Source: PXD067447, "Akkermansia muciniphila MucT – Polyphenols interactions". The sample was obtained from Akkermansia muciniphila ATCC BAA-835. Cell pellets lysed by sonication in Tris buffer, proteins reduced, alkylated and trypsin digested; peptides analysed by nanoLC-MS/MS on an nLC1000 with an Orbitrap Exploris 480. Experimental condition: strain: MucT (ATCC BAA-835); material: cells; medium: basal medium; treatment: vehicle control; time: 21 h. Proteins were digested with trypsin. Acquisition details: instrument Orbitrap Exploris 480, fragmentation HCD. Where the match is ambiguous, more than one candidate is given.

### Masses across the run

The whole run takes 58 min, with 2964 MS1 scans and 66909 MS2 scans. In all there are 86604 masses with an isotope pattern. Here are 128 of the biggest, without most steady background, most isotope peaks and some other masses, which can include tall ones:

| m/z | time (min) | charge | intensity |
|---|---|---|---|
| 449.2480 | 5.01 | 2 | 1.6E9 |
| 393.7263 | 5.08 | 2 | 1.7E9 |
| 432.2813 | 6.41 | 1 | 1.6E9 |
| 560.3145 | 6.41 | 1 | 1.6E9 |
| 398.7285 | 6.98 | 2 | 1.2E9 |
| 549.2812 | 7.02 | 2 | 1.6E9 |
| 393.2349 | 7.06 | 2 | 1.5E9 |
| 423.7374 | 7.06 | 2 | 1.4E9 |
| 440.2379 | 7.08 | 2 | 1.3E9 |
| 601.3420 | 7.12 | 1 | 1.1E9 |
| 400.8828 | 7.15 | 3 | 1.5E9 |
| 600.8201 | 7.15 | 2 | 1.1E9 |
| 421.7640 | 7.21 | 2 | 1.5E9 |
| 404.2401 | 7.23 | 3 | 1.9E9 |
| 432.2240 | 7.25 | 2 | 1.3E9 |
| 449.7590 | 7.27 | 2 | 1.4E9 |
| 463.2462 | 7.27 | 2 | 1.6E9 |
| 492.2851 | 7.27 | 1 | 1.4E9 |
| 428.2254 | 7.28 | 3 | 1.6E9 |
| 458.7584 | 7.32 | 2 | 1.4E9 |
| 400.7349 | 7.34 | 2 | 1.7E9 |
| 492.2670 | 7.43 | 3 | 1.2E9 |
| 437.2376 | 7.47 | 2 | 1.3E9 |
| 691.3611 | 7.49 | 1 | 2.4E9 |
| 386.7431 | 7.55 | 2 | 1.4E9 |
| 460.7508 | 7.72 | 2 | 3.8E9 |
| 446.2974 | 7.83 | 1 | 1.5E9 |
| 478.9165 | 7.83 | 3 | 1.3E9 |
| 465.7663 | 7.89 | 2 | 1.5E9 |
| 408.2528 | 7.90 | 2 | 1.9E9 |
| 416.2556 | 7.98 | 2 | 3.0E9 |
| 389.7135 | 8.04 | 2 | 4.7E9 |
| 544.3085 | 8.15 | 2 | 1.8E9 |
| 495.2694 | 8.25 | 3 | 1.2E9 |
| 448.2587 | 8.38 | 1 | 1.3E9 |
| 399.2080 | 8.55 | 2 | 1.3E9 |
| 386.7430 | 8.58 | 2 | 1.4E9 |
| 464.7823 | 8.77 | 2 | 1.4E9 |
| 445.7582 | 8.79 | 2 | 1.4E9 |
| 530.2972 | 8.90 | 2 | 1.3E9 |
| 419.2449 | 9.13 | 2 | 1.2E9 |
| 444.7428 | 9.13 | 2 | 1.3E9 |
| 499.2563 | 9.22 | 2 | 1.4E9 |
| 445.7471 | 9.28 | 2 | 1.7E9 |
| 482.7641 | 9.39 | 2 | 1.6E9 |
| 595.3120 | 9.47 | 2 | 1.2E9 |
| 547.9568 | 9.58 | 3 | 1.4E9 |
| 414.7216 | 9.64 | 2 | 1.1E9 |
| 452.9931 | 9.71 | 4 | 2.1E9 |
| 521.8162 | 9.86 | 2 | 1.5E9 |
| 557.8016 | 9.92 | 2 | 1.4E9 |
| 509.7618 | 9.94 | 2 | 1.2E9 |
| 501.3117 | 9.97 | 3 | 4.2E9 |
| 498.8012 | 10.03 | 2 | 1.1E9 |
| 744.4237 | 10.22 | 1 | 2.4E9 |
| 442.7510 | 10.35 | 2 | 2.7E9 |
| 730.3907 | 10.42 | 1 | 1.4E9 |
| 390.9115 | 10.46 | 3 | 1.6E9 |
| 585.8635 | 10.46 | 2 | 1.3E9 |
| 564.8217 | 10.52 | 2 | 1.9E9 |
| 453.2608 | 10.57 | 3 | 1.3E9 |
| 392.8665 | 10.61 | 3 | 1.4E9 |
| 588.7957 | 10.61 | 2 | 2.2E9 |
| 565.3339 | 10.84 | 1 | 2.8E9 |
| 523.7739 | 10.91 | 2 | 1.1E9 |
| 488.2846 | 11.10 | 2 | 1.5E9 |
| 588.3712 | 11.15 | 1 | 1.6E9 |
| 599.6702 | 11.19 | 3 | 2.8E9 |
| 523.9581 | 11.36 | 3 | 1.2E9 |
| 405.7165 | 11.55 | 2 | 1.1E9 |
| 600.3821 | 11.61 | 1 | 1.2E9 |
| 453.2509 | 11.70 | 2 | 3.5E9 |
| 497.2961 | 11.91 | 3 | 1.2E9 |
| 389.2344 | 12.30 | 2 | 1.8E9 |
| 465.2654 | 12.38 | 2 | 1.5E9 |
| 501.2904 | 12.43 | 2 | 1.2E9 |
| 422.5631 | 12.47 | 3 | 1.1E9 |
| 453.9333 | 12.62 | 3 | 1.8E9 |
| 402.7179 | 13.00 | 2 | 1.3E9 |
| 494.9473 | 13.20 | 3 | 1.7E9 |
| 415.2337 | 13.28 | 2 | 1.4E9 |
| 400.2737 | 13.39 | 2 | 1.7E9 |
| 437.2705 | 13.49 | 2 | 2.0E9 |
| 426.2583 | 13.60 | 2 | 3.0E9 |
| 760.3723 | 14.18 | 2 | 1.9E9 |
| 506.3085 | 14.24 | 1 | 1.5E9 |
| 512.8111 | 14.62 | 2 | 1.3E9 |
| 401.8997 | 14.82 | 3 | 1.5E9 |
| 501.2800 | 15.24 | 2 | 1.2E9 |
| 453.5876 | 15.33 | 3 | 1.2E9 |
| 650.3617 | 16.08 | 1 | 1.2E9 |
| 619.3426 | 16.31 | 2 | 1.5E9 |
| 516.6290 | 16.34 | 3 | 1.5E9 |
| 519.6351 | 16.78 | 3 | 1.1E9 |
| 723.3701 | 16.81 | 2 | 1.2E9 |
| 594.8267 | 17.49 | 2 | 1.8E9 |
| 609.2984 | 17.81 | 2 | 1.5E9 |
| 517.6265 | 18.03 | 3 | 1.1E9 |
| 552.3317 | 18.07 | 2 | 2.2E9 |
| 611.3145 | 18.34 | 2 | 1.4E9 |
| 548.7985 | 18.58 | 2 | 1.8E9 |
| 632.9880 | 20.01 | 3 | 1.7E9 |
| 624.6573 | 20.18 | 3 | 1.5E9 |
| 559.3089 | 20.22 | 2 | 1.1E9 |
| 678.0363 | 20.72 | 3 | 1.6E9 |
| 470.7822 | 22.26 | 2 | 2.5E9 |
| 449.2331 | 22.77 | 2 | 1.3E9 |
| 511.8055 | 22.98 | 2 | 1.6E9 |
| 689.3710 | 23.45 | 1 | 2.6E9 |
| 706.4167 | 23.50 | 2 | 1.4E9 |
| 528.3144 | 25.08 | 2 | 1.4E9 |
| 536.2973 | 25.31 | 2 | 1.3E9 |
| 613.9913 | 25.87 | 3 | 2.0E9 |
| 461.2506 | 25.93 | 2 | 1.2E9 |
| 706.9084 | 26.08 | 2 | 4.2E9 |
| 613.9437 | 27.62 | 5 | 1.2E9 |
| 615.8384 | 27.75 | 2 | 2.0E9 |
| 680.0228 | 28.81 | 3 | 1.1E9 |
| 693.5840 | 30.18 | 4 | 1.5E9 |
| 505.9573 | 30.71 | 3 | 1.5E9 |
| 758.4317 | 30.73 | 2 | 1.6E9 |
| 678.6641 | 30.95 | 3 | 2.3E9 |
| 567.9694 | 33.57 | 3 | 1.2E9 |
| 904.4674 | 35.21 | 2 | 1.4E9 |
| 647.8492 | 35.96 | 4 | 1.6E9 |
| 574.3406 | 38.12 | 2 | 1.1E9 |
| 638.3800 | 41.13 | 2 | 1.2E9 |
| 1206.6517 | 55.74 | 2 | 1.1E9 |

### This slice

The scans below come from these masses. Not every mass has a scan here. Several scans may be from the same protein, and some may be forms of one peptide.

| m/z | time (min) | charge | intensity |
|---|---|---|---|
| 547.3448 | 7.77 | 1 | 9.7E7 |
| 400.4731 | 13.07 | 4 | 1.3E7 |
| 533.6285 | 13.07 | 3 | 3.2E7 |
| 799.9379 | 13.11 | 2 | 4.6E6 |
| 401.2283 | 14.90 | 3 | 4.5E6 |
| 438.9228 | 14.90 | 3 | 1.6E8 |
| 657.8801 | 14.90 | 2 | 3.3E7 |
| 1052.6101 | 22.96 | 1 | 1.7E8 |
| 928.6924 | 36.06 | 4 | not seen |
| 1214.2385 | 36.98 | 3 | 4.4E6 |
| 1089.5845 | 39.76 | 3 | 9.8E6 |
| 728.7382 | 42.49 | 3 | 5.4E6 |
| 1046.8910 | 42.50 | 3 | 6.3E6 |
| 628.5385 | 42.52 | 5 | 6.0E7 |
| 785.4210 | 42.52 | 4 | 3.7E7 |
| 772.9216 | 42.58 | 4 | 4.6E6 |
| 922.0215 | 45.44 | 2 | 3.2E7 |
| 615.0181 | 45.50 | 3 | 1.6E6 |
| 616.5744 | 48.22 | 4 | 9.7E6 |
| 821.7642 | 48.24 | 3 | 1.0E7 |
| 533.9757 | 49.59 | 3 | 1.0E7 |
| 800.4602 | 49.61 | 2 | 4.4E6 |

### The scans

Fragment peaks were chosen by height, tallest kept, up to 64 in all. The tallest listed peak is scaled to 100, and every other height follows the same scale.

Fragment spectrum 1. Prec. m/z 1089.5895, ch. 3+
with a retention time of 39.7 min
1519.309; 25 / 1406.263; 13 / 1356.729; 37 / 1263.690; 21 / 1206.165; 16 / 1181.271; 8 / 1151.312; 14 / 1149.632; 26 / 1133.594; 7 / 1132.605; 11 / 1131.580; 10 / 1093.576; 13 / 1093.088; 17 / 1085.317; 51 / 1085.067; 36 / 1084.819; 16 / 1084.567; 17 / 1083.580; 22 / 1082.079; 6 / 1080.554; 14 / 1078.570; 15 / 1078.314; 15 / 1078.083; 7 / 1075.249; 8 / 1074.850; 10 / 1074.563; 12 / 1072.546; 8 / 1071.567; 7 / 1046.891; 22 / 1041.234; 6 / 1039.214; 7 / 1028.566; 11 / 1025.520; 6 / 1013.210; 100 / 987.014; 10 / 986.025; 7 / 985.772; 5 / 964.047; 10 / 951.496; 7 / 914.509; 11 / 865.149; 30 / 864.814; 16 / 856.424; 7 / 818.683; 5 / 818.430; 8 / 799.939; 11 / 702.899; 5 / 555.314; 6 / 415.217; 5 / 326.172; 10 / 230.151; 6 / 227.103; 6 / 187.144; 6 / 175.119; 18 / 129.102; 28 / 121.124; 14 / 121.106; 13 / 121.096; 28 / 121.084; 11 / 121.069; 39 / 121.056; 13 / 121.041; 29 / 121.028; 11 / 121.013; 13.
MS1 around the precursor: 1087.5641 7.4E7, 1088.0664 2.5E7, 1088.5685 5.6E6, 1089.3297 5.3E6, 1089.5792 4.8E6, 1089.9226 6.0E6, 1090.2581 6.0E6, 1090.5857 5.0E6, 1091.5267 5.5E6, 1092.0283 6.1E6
Proposed sequence: KTPEVWDILEEVTKGHPVMLNRAPTLHR
Confidence: 90%
Annotation: y1 at 175.119, y12²⁺ at 702.899, y14²⁺ at 799.939, y16²⁺ at 914.509, y17²⁺ at 964.047, y18²⁺ at 1028.566, y19²⁺ at 1093.088, y20²⁺ at 1149.632, y21²⁺ at 1206.165, y22²⁺ at 1263.690, y23²⁺ at 1356.729, y24²⁺ at 1406.263, y26²⁺ at 1519.309, y26³⁺ at 1013.210, y27³⁺ at 1046.891, b2 at 230.151, b5 at 555.314, b7 at 856.424, y19-NH3²⁺ at 1084.567, b8-H2O at 951.496, prec-H2O³⁺ at 1083.580, internal PEV at 326.172, y19-NH3²⁺ M+1 at 1085.067

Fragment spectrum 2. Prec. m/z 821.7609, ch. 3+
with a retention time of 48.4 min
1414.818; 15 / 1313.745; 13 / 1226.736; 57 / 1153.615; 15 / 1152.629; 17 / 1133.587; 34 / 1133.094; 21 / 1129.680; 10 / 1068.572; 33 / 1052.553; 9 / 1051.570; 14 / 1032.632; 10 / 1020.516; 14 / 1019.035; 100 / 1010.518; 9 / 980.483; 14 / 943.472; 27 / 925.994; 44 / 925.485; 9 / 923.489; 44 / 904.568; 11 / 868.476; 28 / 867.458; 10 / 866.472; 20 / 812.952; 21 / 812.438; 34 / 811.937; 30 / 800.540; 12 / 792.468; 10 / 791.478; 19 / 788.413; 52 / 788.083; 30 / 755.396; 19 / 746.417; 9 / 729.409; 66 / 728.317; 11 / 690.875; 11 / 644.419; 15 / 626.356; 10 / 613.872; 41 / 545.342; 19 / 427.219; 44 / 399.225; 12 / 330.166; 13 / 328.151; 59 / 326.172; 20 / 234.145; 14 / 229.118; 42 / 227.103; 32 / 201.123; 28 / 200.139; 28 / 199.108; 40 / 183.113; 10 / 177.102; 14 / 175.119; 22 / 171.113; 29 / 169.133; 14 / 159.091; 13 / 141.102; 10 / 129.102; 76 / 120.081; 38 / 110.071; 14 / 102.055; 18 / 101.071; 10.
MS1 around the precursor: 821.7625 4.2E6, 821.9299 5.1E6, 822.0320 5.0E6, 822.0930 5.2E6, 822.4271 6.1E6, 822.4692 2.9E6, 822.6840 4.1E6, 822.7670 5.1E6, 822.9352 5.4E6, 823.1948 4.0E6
Proposed sequence: TPEVWDILEEVTKGHPVMLNR
Confidence: 99%
Annotation: y1 at 175.119, y6 at 729.409, y7 at 866.472, y8 at 923.489, y10 at 1152.629, y11²⁺ at 626.356, y12²⁺ at 690.875, y13²⁺ at 755.396, y14²⁺ at 811.937, y15²⁺ at 868.476, y16²⁺ at 925.994, y17²⁺ at 1019.035, y18²⁺ at 1068.572, y19²⁺ at 1133.094, y20³⁺ at 788.083, b2 at 199.108, b3 at 328.151, b4 at 427.219, b6 at 728.317, y17-NH3²⁺ at 1010.518, a2 at 171.113, a4 at 399.225, internal VT-H2O at 183.113, internal VT at 201.123, internal PE at 227.103, internal PEV at 326.172, immonium E at 102.055, immonium H at 110.071, immonium W at 159.091, y20³⁺ M+1 at 788.413, y14²⁺ M+1 at 812.438, y19²⁺ M+1 at 1133.587
Likely co-fragmented peptide: VETSPSEIIQVLISK [z=2] - b2 at 229.118, y2 at 234.145, b3 at 330.166, y10 at 1129.680, y11 at 1226.736, y13 at 1414.818

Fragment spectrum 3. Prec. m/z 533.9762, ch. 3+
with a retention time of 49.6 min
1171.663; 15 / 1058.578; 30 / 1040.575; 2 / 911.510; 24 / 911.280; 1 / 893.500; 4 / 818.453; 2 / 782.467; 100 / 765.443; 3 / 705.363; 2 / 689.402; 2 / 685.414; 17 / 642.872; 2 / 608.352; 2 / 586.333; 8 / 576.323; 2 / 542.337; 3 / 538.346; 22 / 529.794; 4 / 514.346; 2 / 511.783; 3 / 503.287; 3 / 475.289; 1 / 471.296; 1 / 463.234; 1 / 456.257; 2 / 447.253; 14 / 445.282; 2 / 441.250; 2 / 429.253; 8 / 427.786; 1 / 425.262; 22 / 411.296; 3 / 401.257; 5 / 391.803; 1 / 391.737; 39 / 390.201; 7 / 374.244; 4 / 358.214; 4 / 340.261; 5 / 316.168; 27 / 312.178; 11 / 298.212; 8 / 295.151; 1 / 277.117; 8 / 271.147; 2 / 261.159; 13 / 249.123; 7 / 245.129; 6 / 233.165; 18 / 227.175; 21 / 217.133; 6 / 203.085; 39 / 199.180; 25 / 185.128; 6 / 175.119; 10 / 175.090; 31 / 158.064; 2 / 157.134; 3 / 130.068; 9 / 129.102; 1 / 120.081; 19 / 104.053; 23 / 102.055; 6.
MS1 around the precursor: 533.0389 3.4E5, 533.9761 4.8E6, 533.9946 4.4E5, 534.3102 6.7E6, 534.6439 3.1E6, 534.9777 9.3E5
Proposed sequence: MALILFEPFIIHR
Confidence: 99%
Annotation: y1 at 175.119, y2 at 312.178, y3 at 425.262, y4 at 538.346, y5 at 685.414, y6 at 782.467, y6²⁺ at 391.737, y7 at 911.510, y7²⁺ at 456.257, y8 at 1058.578, y8²⁺ at 529.794, y9 at 1171.663, y9²⁺ at 586.333, y10²⁺ at 642.872, b2 at 203.085, b3 at 316.168, b4 at 429.253, b5 at 542.337, b6 at 689.402, b7 at 818.453, y2-NH3 at 295.151, y6-NH3 at 765.443, y7-H2O at 893.500, y7-H2O²⁺ at 447.253, y8-H2O at 1040.575, a2 at 175.090, a4 at 401.257, a5 at 514.346, internal AL-CO at 157.134, internal AL at 185.128, internal LI-CO at 199.180, internal PF-CO at 217.133, internal LI at 227.175, internal LF-CO at 233.165, internal PF at 245.129, internal FE-CO at 249.123, internal LF at 261.159, internal FE at 277.117, internal ALI at 298.212, internal LIL at 340.261, internal PFI at 358.214, internal ILF at 374.244, internal LFE at 390.201, internal ALIL at 411.296, internal PFII at 471.296, internal ILFE at 503.287, internal PFIIH at 608.352, immonium E at 102.055, immonium M at 104.053, immonium F at 120.081

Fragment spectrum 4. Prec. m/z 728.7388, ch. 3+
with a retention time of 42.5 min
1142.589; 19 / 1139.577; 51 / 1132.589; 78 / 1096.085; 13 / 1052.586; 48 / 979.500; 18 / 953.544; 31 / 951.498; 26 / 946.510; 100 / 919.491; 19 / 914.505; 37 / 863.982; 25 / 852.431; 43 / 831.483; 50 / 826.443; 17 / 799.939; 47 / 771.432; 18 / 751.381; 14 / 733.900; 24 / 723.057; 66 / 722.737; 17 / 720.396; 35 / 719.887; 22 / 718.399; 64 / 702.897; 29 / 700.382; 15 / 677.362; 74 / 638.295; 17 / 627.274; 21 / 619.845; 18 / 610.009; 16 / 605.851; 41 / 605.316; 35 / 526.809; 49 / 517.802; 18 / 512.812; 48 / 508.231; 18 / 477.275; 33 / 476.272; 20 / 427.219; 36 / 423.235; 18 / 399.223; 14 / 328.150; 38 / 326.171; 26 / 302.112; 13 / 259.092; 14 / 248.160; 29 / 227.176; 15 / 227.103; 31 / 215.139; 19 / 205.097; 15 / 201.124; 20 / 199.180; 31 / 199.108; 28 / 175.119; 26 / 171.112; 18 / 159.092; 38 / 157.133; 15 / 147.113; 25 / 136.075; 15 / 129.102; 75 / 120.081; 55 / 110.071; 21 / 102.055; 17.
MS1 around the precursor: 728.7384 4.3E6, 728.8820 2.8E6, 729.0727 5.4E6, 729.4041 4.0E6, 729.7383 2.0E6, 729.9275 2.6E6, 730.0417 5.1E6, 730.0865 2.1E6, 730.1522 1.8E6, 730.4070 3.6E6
Proposed sequence: LIDRKTPEVWDILEEVTK
Confidence: 99%
Annotation: y1 at 147.113, y2 at 248.160, y4 at 476.272, y5 at 605.316, y6 at 718.399, y7 at 831.483, y8 at 946.510, y9 at 1132.589, b2 at 227.176, b8 at 953.544, b8²⁺ at 477.275, b9²⁺ at 526.809, b10²⁺ at 619.845, b11²⁺ at 677.362, b12²⁺ at 733.900, b15²⁺ at 919.491, y1-H2O at 129.102, y6-H2O at 700.382, b9-H2O²⁺ at 517.802, a2 at 199.180, prec-H2O³⁺ at 722.737, prec-NH3³⁺ at 723.057, internal TP-CO at 171.112, internal TP at 199.108, internal VT at 201.124, internal PE at 227.103, internal EE at 259.092, internal WD at 302.112, internal PEV at 326.171, internal TPE at 328.150, internal TPEV at 427.219, internal PEVWD at 627.274, immonium E at 102.055, immonium W at 159.092
Likely co-fragmented peptide: FGISTVTISSWMK [z=2] - b2 at 205.097, y5 at 638.295, y6 at 751.381, y7 at 852.431, y8 at 951.498, y10 at 1139.577

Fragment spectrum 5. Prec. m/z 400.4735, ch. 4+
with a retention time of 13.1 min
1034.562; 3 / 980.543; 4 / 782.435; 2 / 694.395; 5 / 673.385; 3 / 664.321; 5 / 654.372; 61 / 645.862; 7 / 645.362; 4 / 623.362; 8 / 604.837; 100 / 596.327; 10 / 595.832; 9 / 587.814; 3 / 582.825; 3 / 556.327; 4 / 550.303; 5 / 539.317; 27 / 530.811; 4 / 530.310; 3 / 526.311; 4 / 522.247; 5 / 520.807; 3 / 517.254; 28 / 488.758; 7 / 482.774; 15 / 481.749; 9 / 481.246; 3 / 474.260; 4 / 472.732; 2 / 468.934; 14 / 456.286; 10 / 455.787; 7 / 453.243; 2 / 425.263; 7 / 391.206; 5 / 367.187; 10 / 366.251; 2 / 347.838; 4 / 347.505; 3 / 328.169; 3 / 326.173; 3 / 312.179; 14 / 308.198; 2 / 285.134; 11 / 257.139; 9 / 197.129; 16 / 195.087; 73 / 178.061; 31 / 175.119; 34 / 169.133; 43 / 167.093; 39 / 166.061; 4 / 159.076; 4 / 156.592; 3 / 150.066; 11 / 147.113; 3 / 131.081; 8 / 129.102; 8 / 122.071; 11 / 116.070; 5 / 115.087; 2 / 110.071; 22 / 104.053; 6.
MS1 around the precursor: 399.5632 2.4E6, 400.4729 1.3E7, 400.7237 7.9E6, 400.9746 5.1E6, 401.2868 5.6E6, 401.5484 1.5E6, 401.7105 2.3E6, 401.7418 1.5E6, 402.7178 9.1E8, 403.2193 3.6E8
Proposed sequence: GHPVMLNRAPTLHR
Confidence: 99%
Annotation: y1 at 175.119, y2 at 312.179, y2²⁺ at 156.592, y3 at 425.263, y4 at 526.311, y5 at 623.362, y6 at 694.395, y8²⁺ at 482.774, y9²⁺ at 539.317, y10²⁺ at 604.837, y11²⁺ at 654.372, y12³⁺ at 468.934, b2 at 195.087, b4 at 391.206, b5 at 522.247, b8²⁺ at 453.243, b9²⁺ at 488.758, b9³⁺ at 326.173, b11²⁺ at 587.814, y8-NH3²⁺ at 474.260, y9-H2O²⁺ at 530.310, y9-NH3²⁺ at 530.811, y10-H2O²⁺ at 595.832, y10-NH3²⁺ at 596.327, y11-H2O²⁺ at 645.362, y11-NH3²⁺ at 645.862, a2 at 167.093, internal PV-CO at 169.133, internal PV at 197.129, internal PVM at 328.169, immonium M at 104.053, immonium H at 110.071

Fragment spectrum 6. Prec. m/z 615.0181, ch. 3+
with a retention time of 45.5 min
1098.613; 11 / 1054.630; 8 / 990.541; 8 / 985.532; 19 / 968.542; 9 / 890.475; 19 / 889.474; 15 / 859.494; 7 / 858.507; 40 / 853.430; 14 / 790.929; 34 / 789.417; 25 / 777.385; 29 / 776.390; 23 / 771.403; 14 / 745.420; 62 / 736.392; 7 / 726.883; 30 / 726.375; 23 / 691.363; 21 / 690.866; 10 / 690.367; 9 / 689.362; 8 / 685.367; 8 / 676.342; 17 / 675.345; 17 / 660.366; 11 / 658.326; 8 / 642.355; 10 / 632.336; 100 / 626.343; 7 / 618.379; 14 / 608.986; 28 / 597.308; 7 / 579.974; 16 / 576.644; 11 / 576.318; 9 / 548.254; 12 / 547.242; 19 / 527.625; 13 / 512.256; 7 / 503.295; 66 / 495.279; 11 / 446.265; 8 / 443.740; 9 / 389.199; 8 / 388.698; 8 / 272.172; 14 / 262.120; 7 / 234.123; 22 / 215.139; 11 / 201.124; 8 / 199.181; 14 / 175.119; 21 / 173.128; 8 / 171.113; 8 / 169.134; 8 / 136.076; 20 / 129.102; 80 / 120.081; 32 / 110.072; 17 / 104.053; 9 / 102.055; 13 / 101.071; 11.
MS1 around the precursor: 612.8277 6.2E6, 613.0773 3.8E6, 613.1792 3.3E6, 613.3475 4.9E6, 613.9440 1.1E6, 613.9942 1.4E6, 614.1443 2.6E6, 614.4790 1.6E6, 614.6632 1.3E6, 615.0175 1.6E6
Proposed sequence: LSIQAFEPVLIEGSAIR
Confidence: 99%
Annotation: y1 at 175.119, y4 at 446.265, y5 at 503.295, y6 at 632.336, y7 at 745.420, y8 at 858.507, y10 at 1054.630, b2 at 201.124, b6 at 660.366, b7 at 789.417, b9 at 985.532, b10 at 1098.613, b6-H2O at 642.355, b7-H2O at 771.403, a2 at 173.128, immonium Q at 101.071, immonium E at 102.055, immonium F at 120.081
Likely co-fragmented peptide: NFKAEVYVLTKEEGGR [z=3] - b2 at 262.120, y6 at 675.345, b6 at 689.362, y7 at 776.390, y8 at 889.474

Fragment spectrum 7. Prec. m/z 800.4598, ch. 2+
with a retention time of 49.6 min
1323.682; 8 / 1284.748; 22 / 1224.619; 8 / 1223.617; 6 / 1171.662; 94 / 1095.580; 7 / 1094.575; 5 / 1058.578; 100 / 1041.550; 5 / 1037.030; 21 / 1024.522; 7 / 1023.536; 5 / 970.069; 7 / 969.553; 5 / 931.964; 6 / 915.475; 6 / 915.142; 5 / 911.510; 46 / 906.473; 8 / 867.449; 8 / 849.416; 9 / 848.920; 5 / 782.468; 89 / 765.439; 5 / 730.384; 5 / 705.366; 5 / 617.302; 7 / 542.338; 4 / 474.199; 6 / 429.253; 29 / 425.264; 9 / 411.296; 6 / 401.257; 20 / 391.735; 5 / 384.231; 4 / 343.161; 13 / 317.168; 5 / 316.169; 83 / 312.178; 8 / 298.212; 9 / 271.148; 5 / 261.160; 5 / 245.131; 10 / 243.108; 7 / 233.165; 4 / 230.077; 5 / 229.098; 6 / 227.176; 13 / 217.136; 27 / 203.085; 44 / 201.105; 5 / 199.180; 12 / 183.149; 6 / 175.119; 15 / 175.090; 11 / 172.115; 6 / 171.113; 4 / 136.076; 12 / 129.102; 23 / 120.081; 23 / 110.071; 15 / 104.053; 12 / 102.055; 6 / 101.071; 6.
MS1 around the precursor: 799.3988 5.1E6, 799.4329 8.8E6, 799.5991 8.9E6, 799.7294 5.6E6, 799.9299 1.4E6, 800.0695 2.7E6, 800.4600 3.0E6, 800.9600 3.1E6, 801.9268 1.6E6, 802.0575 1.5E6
Same neutral mass as scan 3, in a different charge state and at about the same time. Shared peaks include scan 3's y1, y2, y3, y6, y6²⁺, y7, y8 and y9.
Proposed sequence: MALILFEPFIIHR
Confidence: 99%
Annotation: y1 at 175.119, y2 at 312.178, y3 at 425.264, y6 at 782.468, y6²⁺ at 391.735, y7 at 911.510, y8 at 1058.578, y9 at 1171.662, y10 at 1284.748, b2 at 203.085, b3 at 316.169, b4 at 429.253, b5 at 542.338, y6-NH3 at 765.439, y8-NH3 at 1041.550, a2 at 175.090, a4 at 401.257, internal LI-CO at 199.180, internal LI at 227.176, internal LF-CO at 233.165, internal PF at 245.131, internal LF at 261.160, internal ALI at 298.212, internal ALIL at 411.296, immonium E at 102.055, immonium M at 104.053, immonium H at 110.071, immonium F at 120.081

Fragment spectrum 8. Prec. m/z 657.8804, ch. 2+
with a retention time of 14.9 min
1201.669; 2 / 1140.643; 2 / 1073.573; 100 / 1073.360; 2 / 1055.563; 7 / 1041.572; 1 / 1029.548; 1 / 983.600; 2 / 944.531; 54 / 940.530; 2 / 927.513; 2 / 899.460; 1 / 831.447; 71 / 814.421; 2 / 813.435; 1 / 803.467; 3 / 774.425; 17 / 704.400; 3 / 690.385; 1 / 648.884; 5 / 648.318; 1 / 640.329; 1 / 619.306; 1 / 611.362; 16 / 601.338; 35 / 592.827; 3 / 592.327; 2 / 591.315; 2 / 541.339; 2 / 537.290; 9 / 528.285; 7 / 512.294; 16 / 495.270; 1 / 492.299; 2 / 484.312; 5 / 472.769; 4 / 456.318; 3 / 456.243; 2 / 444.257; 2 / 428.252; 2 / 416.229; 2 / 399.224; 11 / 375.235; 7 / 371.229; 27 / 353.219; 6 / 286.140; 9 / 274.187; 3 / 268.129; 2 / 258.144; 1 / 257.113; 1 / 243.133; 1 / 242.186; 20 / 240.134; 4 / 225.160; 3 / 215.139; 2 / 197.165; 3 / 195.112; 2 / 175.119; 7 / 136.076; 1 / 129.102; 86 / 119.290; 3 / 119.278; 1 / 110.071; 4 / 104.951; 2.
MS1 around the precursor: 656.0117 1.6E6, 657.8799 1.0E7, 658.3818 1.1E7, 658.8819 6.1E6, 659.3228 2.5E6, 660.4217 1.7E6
Proposed sequence: LKELGYVHTVR
Confidence: 99%
Annotation: y1 at 175.119, y2 at 274.187, y3 at 375.235, y4 at 512.294, y5 at 611.362, y6 at 774.425, y7 at 831.447, y7²⁺ at 416.229, y8 at 944.531, y8²⁺ at 472.769, y9 at 1073.573, y9²⁺ at 537.290, y10 at 1201.669, y10²⁺ at 601.338, b2 at 242.186, b3 at 371.229, b4 at 484.312, b5 at 541.339, b6 at 704.400, b7 at 803.467, b8 at 940.530, b9 at 1041.572, b10 at 1140.643, y4-NH3 at 495.270, y7-H2O at 813.435, y7-NH3 at 814.421, y8-NH3 at 927.513, y9-H2O at 1055.563, y9-H2O²⁺ at 528.285, y10-H2O²⁺ at 592.327, y10-NH3²⁺ at 592.827, b2-NH3 at 225.160, b3-H2O at 353.219, a4 at 456.318, internal EL-CO at 215.139, internal KE-H2O at 240.134, internal EL at 243.133, internal KE at 258.144, internal KELG at 428.252, immonium H at 110.071, immonium Y at 136.076

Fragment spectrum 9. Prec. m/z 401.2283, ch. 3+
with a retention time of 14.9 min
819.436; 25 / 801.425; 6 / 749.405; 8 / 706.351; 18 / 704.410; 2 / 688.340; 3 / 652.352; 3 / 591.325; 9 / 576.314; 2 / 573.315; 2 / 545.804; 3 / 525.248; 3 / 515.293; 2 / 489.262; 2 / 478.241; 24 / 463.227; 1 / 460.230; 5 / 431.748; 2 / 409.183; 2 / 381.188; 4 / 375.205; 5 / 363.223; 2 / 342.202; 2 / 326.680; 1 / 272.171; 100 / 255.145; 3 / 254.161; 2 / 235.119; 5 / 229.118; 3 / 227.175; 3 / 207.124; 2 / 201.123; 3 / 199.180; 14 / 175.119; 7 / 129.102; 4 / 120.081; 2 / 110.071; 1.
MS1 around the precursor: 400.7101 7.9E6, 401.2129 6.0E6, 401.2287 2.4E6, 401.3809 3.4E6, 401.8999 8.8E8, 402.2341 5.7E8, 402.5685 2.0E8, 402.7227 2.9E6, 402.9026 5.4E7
Proposed sequence: KELGYVHTVR
Confidence: 30%
Annotation: y1 at 175.119, b5 at 591.325, immonium H at 110.071

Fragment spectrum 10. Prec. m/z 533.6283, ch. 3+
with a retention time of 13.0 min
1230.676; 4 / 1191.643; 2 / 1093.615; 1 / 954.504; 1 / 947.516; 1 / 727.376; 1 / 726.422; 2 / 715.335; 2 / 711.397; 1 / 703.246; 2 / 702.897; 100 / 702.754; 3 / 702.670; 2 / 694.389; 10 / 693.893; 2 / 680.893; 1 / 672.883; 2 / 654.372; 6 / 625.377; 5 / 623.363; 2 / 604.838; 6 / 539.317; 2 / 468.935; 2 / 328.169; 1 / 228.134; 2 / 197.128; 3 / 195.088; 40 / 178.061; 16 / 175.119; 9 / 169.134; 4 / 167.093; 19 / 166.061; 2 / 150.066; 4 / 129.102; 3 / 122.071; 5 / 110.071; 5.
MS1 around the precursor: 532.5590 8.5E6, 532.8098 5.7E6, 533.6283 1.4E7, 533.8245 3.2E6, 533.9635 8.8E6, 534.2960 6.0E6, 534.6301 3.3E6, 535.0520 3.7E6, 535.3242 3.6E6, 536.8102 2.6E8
Same neutral mass as scan 5, in a different charge state and at about the same time. The peaks in common include scan 5's b2, y1, y5, y9²⁺, y10²⁺, y11²⁺ and y12³⁺.
Proposed sequence: GHPVMLNRAPTLHR
Confidence: 99%
Annotation: y1 at 175.119, y5 at 623.363, y9²⁺ at 539.317, y10²⁺ at 604.838, y11²⁺ at 654.372, y12²⁺ at 702.897, y12³⁺ at 468.935, b2 at 195.088, y8-NH3 at 947.516, y10-NH3 at 1191.643, y12-H2O²⁺ at 693.893, a2 at 167.093, internal PV-CO at 169.134, internal PV at 197.128, internal LN at 228.134, internal PVM at 328.169, internal PVMLNR at 711.397, immonium H at 110.071

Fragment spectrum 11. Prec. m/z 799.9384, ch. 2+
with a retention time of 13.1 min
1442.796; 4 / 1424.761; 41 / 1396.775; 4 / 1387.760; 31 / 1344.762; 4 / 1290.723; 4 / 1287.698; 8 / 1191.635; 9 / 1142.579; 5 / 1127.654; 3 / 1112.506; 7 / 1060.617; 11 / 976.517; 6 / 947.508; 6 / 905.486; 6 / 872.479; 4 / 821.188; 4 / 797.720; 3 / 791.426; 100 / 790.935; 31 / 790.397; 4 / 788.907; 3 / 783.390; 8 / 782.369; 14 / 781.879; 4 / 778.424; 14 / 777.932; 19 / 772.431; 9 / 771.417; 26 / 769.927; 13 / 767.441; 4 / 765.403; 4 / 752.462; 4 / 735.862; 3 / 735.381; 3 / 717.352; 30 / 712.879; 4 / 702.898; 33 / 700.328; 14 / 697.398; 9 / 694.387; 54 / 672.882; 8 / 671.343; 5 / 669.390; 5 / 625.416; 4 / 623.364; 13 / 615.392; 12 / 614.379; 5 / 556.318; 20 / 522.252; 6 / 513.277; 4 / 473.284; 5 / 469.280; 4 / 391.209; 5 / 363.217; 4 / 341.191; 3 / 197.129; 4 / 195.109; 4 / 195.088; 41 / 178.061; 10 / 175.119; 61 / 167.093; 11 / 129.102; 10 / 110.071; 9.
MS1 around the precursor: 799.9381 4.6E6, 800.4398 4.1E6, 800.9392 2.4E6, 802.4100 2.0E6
Same neutral mass as scan 10, at another charge and at about the same time. The peaks in common include that scan's b2, y1, y5 and y12²⁺.
Proposed sequence: GHPVMLNRAPTLHR
Confidence: 99%
Annotation: y1 at 175.119, y5 at 623.364, y12²⁺ at 702.898, y13²⁺ at 771.417, b2 at 195.088, b4 at 391.209, b5 at 522.252, b8 at 905.486, b9 at 976.517, b12 at 1287.698, b13 at 1424.761, b13²⁺ at 712.879, y8-NH3 at 947.508, y9-NH3 at 1060.617, y10-NH3 at 1191.635, y11-NH3 at 1290.723, y12-NH3 at 1387.760, a2 at 167.093, a4 at 363.217, prec-H2O²⁺ at 790.935, prec-NH3²⁺ at 791.426, internal PV at 197.129, immonium H at 110.071

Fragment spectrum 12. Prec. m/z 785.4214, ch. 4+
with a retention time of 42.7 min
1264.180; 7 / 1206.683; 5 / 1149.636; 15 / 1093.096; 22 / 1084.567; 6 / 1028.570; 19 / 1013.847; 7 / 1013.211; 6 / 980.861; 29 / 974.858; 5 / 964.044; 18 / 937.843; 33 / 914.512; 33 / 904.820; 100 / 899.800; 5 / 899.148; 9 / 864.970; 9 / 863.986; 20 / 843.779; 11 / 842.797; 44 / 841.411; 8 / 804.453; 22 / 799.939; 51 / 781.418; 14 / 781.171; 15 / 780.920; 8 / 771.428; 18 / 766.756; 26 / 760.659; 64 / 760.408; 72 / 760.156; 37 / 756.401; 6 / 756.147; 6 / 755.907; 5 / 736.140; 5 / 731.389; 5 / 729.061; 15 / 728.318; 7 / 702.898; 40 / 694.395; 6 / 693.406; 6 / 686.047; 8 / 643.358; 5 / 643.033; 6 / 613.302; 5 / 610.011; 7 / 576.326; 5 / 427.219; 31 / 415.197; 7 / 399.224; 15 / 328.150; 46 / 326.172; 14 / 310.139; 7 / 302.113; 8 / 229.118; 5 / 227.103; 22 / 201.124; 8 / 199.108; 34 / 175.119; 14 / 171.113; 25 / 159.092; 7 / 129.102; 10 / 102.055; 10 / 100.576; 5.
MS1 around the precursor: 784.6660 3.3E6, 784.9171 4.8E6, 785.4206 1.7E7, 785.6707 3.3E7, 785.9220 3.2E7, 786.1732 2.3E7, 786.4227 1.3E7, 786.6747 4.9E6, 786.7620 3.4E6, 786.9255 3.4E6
Against scan 1, the neutral mass is about 128.09 Da lighter. Shared peaks include that scan's y12²⁺, y14²⁺, y16²⁺, y17²⁺, y18²⁺, y19²⁺, y20²⁺ and y26³⁺. Moved by the same mass: that scan's b5 to 427.219 (b4 here), b7 to 728.318 (b6 here).
Proposed sequence: TPEVWDILEEVTKGHPVMLNRAPTLHR
Confidence: 99%
Annotation: y1 at 175.119, y6 at 694.395, y12²⁺ at 702.898, y13²⁺ at 771.428, y14²⁺ at 799.939, y15²⁺ at 863.986, y15³⁺ at 576.326, y16²⁺ at 914.512, y16³⁺ at 610.011, y17²⁺ at 964.044, y17³⁺ at 643.033, y18²⁺ at 1028.570, y18³⁺ at 686.047, y19²⁺ at 1093.096, y19³⁺ at 729.061, y20²⁺ at 1149.636, y20³⁺ at 766.756, y21³⁺ at 804.453, y22³⁺ at 842.797, y23³⁺ at 904.820, y24³⁺ at 937.843, y25³⁺ at 980.861, y26³⁺ at 1013.211, y26⁴⁺ at 760.156, b2 at 199.108, b3 at 328.150, b4 at 427.219, b5 at 613.302, b6 at 728.318, b7 at 841.411, y19-NH3²⁺ at 1084.567, b3-H2O at 310.139, a2 at 171.113, a4 at 399.224, prec-H2O⁴⁺ at 780.920, prec-NH3⁴⁺ at 781.171, internal VT at 201.124, internal PE at 227.103, internal EV at 229.118, internal WD at 302.113, internal PEV at 326.172, internal EVW at 415.197, immonium E at 102.055, immonium W at 159.092, y26⁴⁺ M+1 at 760.408, y26⁴⁺ M+2 at 760.659, prec-NH3⁴⁺ M+1 at 781.418

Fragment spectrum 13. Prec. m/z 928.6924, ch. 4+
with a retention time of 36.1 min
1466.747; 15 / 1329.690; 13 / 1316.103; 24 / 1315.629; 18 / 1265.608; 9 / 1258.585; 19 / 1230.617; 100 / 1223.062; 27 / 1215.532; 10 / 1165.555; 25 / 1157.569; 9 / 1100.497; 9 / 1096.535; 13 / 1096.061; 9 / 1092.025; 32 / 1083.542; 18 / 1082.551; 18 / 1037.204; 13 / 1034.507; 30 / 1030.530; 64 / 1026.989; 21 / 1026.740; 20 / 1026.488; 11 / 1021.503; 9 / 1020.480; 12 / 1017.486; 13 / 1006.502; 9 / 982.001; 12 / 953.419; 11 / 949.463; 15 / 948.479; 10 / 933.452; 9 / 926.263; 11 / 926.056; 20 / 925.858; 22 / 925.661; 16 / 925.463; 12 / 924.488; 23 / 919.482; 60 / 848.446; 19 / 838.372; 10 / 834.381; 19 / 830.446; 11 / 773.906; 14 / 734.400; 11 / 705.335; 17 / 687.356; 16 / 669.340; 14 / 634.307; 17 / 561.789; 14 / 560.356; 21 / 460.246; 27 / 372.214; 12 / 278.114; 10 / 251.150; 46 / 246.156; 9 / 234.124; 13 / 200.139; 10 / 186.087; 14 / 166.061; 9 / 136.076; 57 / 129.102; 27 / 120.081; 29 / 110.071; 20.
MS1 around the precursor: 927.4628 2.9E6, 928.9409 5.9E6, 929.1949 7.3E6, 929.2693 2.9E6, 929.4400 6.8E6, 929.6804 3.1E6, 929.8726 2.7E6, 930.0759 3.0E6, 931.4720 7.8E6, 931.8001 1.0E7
Proposed sequence: LHPLVC[Propionamide]NAYNADFDGDQMAVHVPLSVEAQMEAR
Confidence: 90%
Annotation: y2 at 246.156, y5 at 634.307, y6 at 705.335, y7 at 834.381, y8 at 933.452, y9 at 1020.480, y11 at 1230.617, y12 at 1329.690, y13 at 1466.747, y17²⁺ at 948.479, y19²⁺ at 1034.507, y20²⁺ at 1092.025, y21²⁺ at 1165.555, y22²⁺ at 1223.062, y23²⁺ at 1258.585, b2 at 251.150, b5 at 560.356, b6 at 734.400, b7 at 848.446, b8 at 919.482, b8²⁺ at 460.246, b9 at 1082.551, b7-H2O at 830.446, internal NA at 186.087, internal YN at 278.114, internal PLVC[Propionamide]NA at 669.340, immonium H at 110.071, immonium F at 120.081, immonium Y at 136.076

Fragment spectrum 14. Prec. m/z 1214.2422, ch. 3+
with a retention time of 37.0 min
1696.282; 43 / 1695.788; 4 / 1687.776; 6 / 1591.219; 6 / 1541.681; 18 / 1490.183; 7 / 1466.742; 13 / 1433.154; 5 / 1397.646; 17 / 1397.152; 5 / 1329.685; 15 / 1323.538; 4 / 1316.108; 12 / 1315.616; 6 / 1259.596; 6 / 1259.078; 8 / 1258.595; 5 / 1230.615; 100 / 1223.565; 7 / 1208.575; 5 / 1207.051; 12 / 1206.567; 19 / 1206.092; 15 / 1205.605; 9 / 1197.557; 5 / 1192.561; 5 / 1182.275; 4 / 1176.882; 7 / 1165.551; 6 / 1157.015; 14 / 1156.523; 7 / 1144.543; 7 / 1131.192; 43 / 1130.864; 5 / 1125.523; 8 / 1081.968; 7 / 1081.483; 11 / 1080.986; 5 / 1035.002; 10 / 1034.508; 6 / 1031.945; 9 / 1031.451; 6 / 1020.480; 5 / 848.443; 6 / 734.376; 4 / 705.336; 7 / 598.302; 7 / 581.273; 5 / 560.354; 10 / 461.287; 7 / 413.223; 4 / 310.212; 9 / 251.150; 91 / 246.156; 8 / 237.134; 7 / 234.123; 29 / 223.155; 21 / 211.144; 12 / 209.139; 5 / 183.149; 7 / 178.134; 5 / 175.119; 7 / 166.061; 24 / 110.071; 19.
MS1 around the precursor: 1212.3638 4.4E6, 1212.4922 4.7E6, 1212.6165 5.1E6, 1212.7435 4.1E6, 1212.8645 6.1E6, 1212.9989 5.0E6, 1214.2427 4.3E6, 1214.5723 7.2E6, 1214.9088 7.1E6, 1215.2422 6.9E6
Relative to scan 13, this peptide measures about 71.04 Da lighter. The peaks in common include that scan's y6, y9, y11, y12, y13, y19²⁺, y21²⁺ and y23²⁺. Shifted by that mass: scan 13's b8 to 848.443.
Proposed sequence: LHPLVCNAYNADFDGDQMAVHVPLSVEAQMEAR
Confidence: 90%
Annotation: y1 at 175.119, y2 at 246.156, y6 at 705.336, y9 at 1020.480, y11 at 1230.615, y12 at 1329.685, y13 at 1466.742, y19²⁺ at 1034.508, y21²⁺ at 1165.551, y23²⁺ at 1258.595, y24²⁺ at 1315.616, y25²⁺ at 1397.152, y31²⁺ at 1695.788, y31³⁺ at 1130.864, b2 at 251.150, b4 at 461.287, b5 at 560.354, b8 at 848.443, b21²⁺ at 1156.523, a2 at 223.155, prec-NH3³⁺ at 1208.575, internal PL-CO at 183.149, internal VH-CO at 209.139, internal PL at 211.144, internal VH at 237.134, internal PLV at 310.212, internal PLVC at 413.223, internal PLVCNA at 598.302, immonium H at 110.071, y19²⁺ M+1 at 1035.002, y24²⁺ M+1 at 1316.108

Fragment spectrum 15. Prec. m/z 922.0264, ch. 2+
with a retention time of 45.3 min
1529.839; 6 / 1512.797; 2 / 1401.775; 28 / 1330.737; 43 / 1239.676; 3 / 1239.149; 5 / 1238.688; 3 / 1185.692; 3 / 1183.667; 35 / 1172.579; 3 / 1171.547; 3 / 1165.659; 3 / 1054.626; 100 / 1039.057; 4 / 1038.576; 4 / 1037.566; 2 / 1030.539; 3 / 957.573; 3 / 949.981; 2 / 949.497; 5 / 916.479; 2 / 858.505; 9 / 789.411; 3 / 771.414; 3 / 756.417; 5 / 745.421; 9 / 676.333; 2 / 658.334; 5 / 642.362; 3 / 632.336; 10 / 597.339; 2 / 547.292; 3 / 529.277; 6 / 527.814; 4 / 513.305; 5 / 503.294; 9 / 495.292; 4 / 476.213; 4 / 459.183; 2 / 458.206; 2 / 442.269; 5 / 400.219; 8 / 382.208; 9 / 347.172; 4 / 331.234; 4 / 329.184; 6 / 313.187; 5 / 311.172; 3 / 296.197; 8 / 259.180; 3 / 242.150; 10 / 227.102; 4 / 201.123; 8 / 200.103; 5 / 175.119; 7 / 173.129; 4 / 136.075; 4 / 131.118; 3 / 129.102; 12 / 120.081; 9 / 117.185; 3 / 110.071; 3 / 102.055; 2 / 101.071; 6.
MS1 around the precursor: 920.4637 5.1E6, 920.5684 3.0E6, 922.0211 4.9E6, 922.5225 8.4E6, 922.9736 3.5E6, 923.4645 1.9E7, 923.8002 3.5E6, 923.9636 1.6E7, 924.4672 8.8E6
The same neutral mass as scan 6, at another charge and at about the same time. Recurring here: scan 6's b2, b7, y1, y5, y6, y7, y8 and y10.
Proposed sequence: LSIQAFEPVLIEGSAIR
Confidence: 90%
Annotation: y1 at 175.119, y5 at 503.294, y6 at 632.336, y7 at 745.421, y8 at 858.505, y9 at 957.573, y10 at 1054.626, y10²⁺ at 527.814, y11 at 1183.667, y12 at 1330.737, y13 at 1401.775, y14 at 1529.839, b2 at 201.123, b4 at 442.269, b5 at 513.305, b7 at 789.411, y11-H2O at 1165.659, y14-NH3 at 1512.797, y14-H2O²⁺ at 756.417, b3-H2O at 296.197, b5-H2O at 495.292, b6-H2O at 642.362, a2 at 173.129, internal QA at 200.103, internal EP at 227.102, internal IQ at 242.150, internal SIQ-H2O at 311.172, internal IQA at 313.187, internal SIQ at 329.184, internal QAF at 347.172, internal SIQA at 400.219, internal QAFE at 476.213, immonium Q at 101.071, immonium E at 102.055, immonium F at 120.081

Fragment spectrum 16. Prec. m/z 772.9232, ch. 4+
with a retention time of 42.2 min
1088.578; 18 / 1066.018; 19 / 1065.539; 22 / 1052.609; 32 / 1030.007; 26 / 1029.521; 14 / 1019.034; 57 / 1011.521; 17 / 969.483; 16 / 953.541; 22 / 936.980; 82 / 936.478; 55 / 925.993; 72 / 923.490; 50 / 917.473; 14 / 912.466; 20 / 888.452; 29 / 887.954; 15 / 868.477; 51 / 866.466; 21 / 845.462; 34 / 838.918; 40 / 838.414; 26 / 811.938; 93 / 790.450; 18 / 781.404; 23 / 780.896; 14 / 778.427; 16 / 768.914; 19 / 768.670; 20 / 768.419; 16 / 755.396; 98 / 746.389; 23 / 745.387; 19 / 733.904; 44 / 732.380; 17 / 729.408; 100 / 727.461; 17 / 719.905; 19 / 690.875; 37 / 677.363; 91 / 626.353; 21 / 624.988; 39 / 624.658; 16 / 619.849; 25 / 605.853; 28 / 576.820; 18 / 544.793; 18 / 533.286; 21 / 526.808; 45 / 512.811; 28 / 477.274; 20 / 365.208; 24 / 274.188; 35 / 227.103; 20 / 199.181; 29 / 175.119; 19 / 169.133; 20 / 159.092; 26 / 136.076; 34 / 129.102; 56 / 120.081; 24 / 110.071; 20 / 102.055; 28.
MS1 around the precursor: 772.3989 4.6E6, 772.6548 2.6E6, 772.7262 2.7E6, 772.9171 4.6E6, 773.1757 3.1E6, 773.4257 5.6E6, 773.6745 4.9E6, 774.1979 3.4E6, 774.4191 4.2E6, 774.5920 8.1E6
Against scan 2, this peptide measures about 625.40 Da heavier. The peaks in common include that scan's y8, y11²⁺, y12²⁺, y13²⁺, y14²⁺, y15²⁺, y16²⁺ and y17²⁺. Moved by the same mass: scan 2's b3 to 953.541 (b8 here), b4 to 1052.609 (b9 here).
Proposed sequence: LIDRKTPEVWDILEEVTKGHPVMLNR
Confidence: 99%
Annotation: y1 at 175.119, y4 at 533.286, y6 at 729.408, y6²⁺ at 365.208, y7 at 866.466, y8 at 923.490, y10²⁺ at 576.820, y11²⁺ at 626.353, y12²⁺ at 690.875, y13²⁺ at 755.396, y14²⁺ at 811.938, y15²⁺ at 868.477, y16²⁺ at 925.993, y17²⁺ at 1019.034, b8 at 953.541, b8²⁺ at 477.274, b9 at 1052.609, b9²⁺ at 526.808, b10²⁺ at 619.849, b11²⁺ at 677.363, b12²⁺ at 733.904, b13²⁺ at 790.450, y13-H2O²⁺ at 746.389, y16-NH3²⁺ at 917.473, a2 at 199.181, prec-H2O⁴⁺ at 768.419, prec-NH3⁴⁺ at 768.670, internal PE at 227.103, immonium E at 102.055, immonium H at 110.071, immonium W at 159.092

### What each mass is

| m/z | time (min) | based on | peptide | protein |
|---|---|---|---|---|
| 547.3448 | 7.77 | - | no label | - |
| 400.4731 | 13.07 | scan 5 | GHPVMLNRAPTLHR | rpoC |
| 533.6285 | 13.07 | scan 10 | GHPVMLNRAPTLHR | rpoC |
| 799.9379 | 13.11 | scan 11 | GHPVMLNRAPTLHR | rpoC |
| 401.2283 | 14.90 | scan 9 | KELGYVHTVR (only a guess) | rpoC, if the peptide is right |
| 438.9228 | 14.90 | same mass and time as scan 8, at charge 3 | LKELGYVHTVR | rpoC |
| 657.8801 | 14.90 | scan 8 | LKELGYVHTVR | rpoC |
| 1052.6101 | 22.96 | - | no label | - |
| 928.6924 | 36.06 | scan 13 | LHPLVC[Propionamide]NAYNADFDGDQMAVHVPLSVEAQMEAR | rpoC |
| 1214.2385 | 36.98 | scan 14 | LHPLVCNAYNADFDGDQMAVHVPLSVEAQMEAR | rpoC |
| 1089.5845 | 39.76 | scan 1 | KTPEVWDILEEVTKGHPVMLNRAPTLHR | rpoC |
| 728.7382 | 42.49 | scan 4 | LIDRKTPEVWDILEEVTK | rpoC |
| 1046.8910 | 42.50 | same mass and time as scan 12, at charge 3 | TPEVWDILEEVTKGHPVMLNRAPTLHR | rpoC |
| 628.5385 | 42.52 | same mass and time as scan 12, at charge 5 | TPEVWDILEEVTKGHPVMLNRAPTLHR | rpoC |
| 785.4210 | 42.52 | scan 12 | TPEVWDILEEVTKGHPVMLNRAPTLHR | rpoC |
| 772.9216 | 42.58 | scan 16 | LIDRKTPEVWDILEEVTKGHPVMLNR | rpoC |
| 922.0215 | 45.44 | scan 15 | LSIQAFEPVLIEGSAIR | rpoC |
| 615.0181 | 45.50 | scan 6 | LSIQAFEPVLIEGSAIR | rpoC |
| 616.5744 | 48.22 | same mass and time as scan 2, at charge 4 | TPEVWDILEEVTKGHPVMLNR | rpoC |
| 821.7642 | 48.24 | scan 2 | TPEVWDILEEVTKGHPVMLNR | rpoC |
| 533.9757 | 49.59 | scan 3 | MALILFEPFIIHR | rpoC |
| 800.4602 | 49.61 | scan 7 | MALILFEPFIIHR | rpoC |

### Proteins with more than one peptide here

- Scans 1, 2, 3, 4, 5, 6, 7, 8, 10, 11, 12, 13, 14, 15 and 16: 10 peptides of DNA-directed RNA polymerase subunit beta' (rpoC, B2UQY1). These scans cover residues 376-399 and 404-485 of its 1398 residues. Scan 9 may belong here too.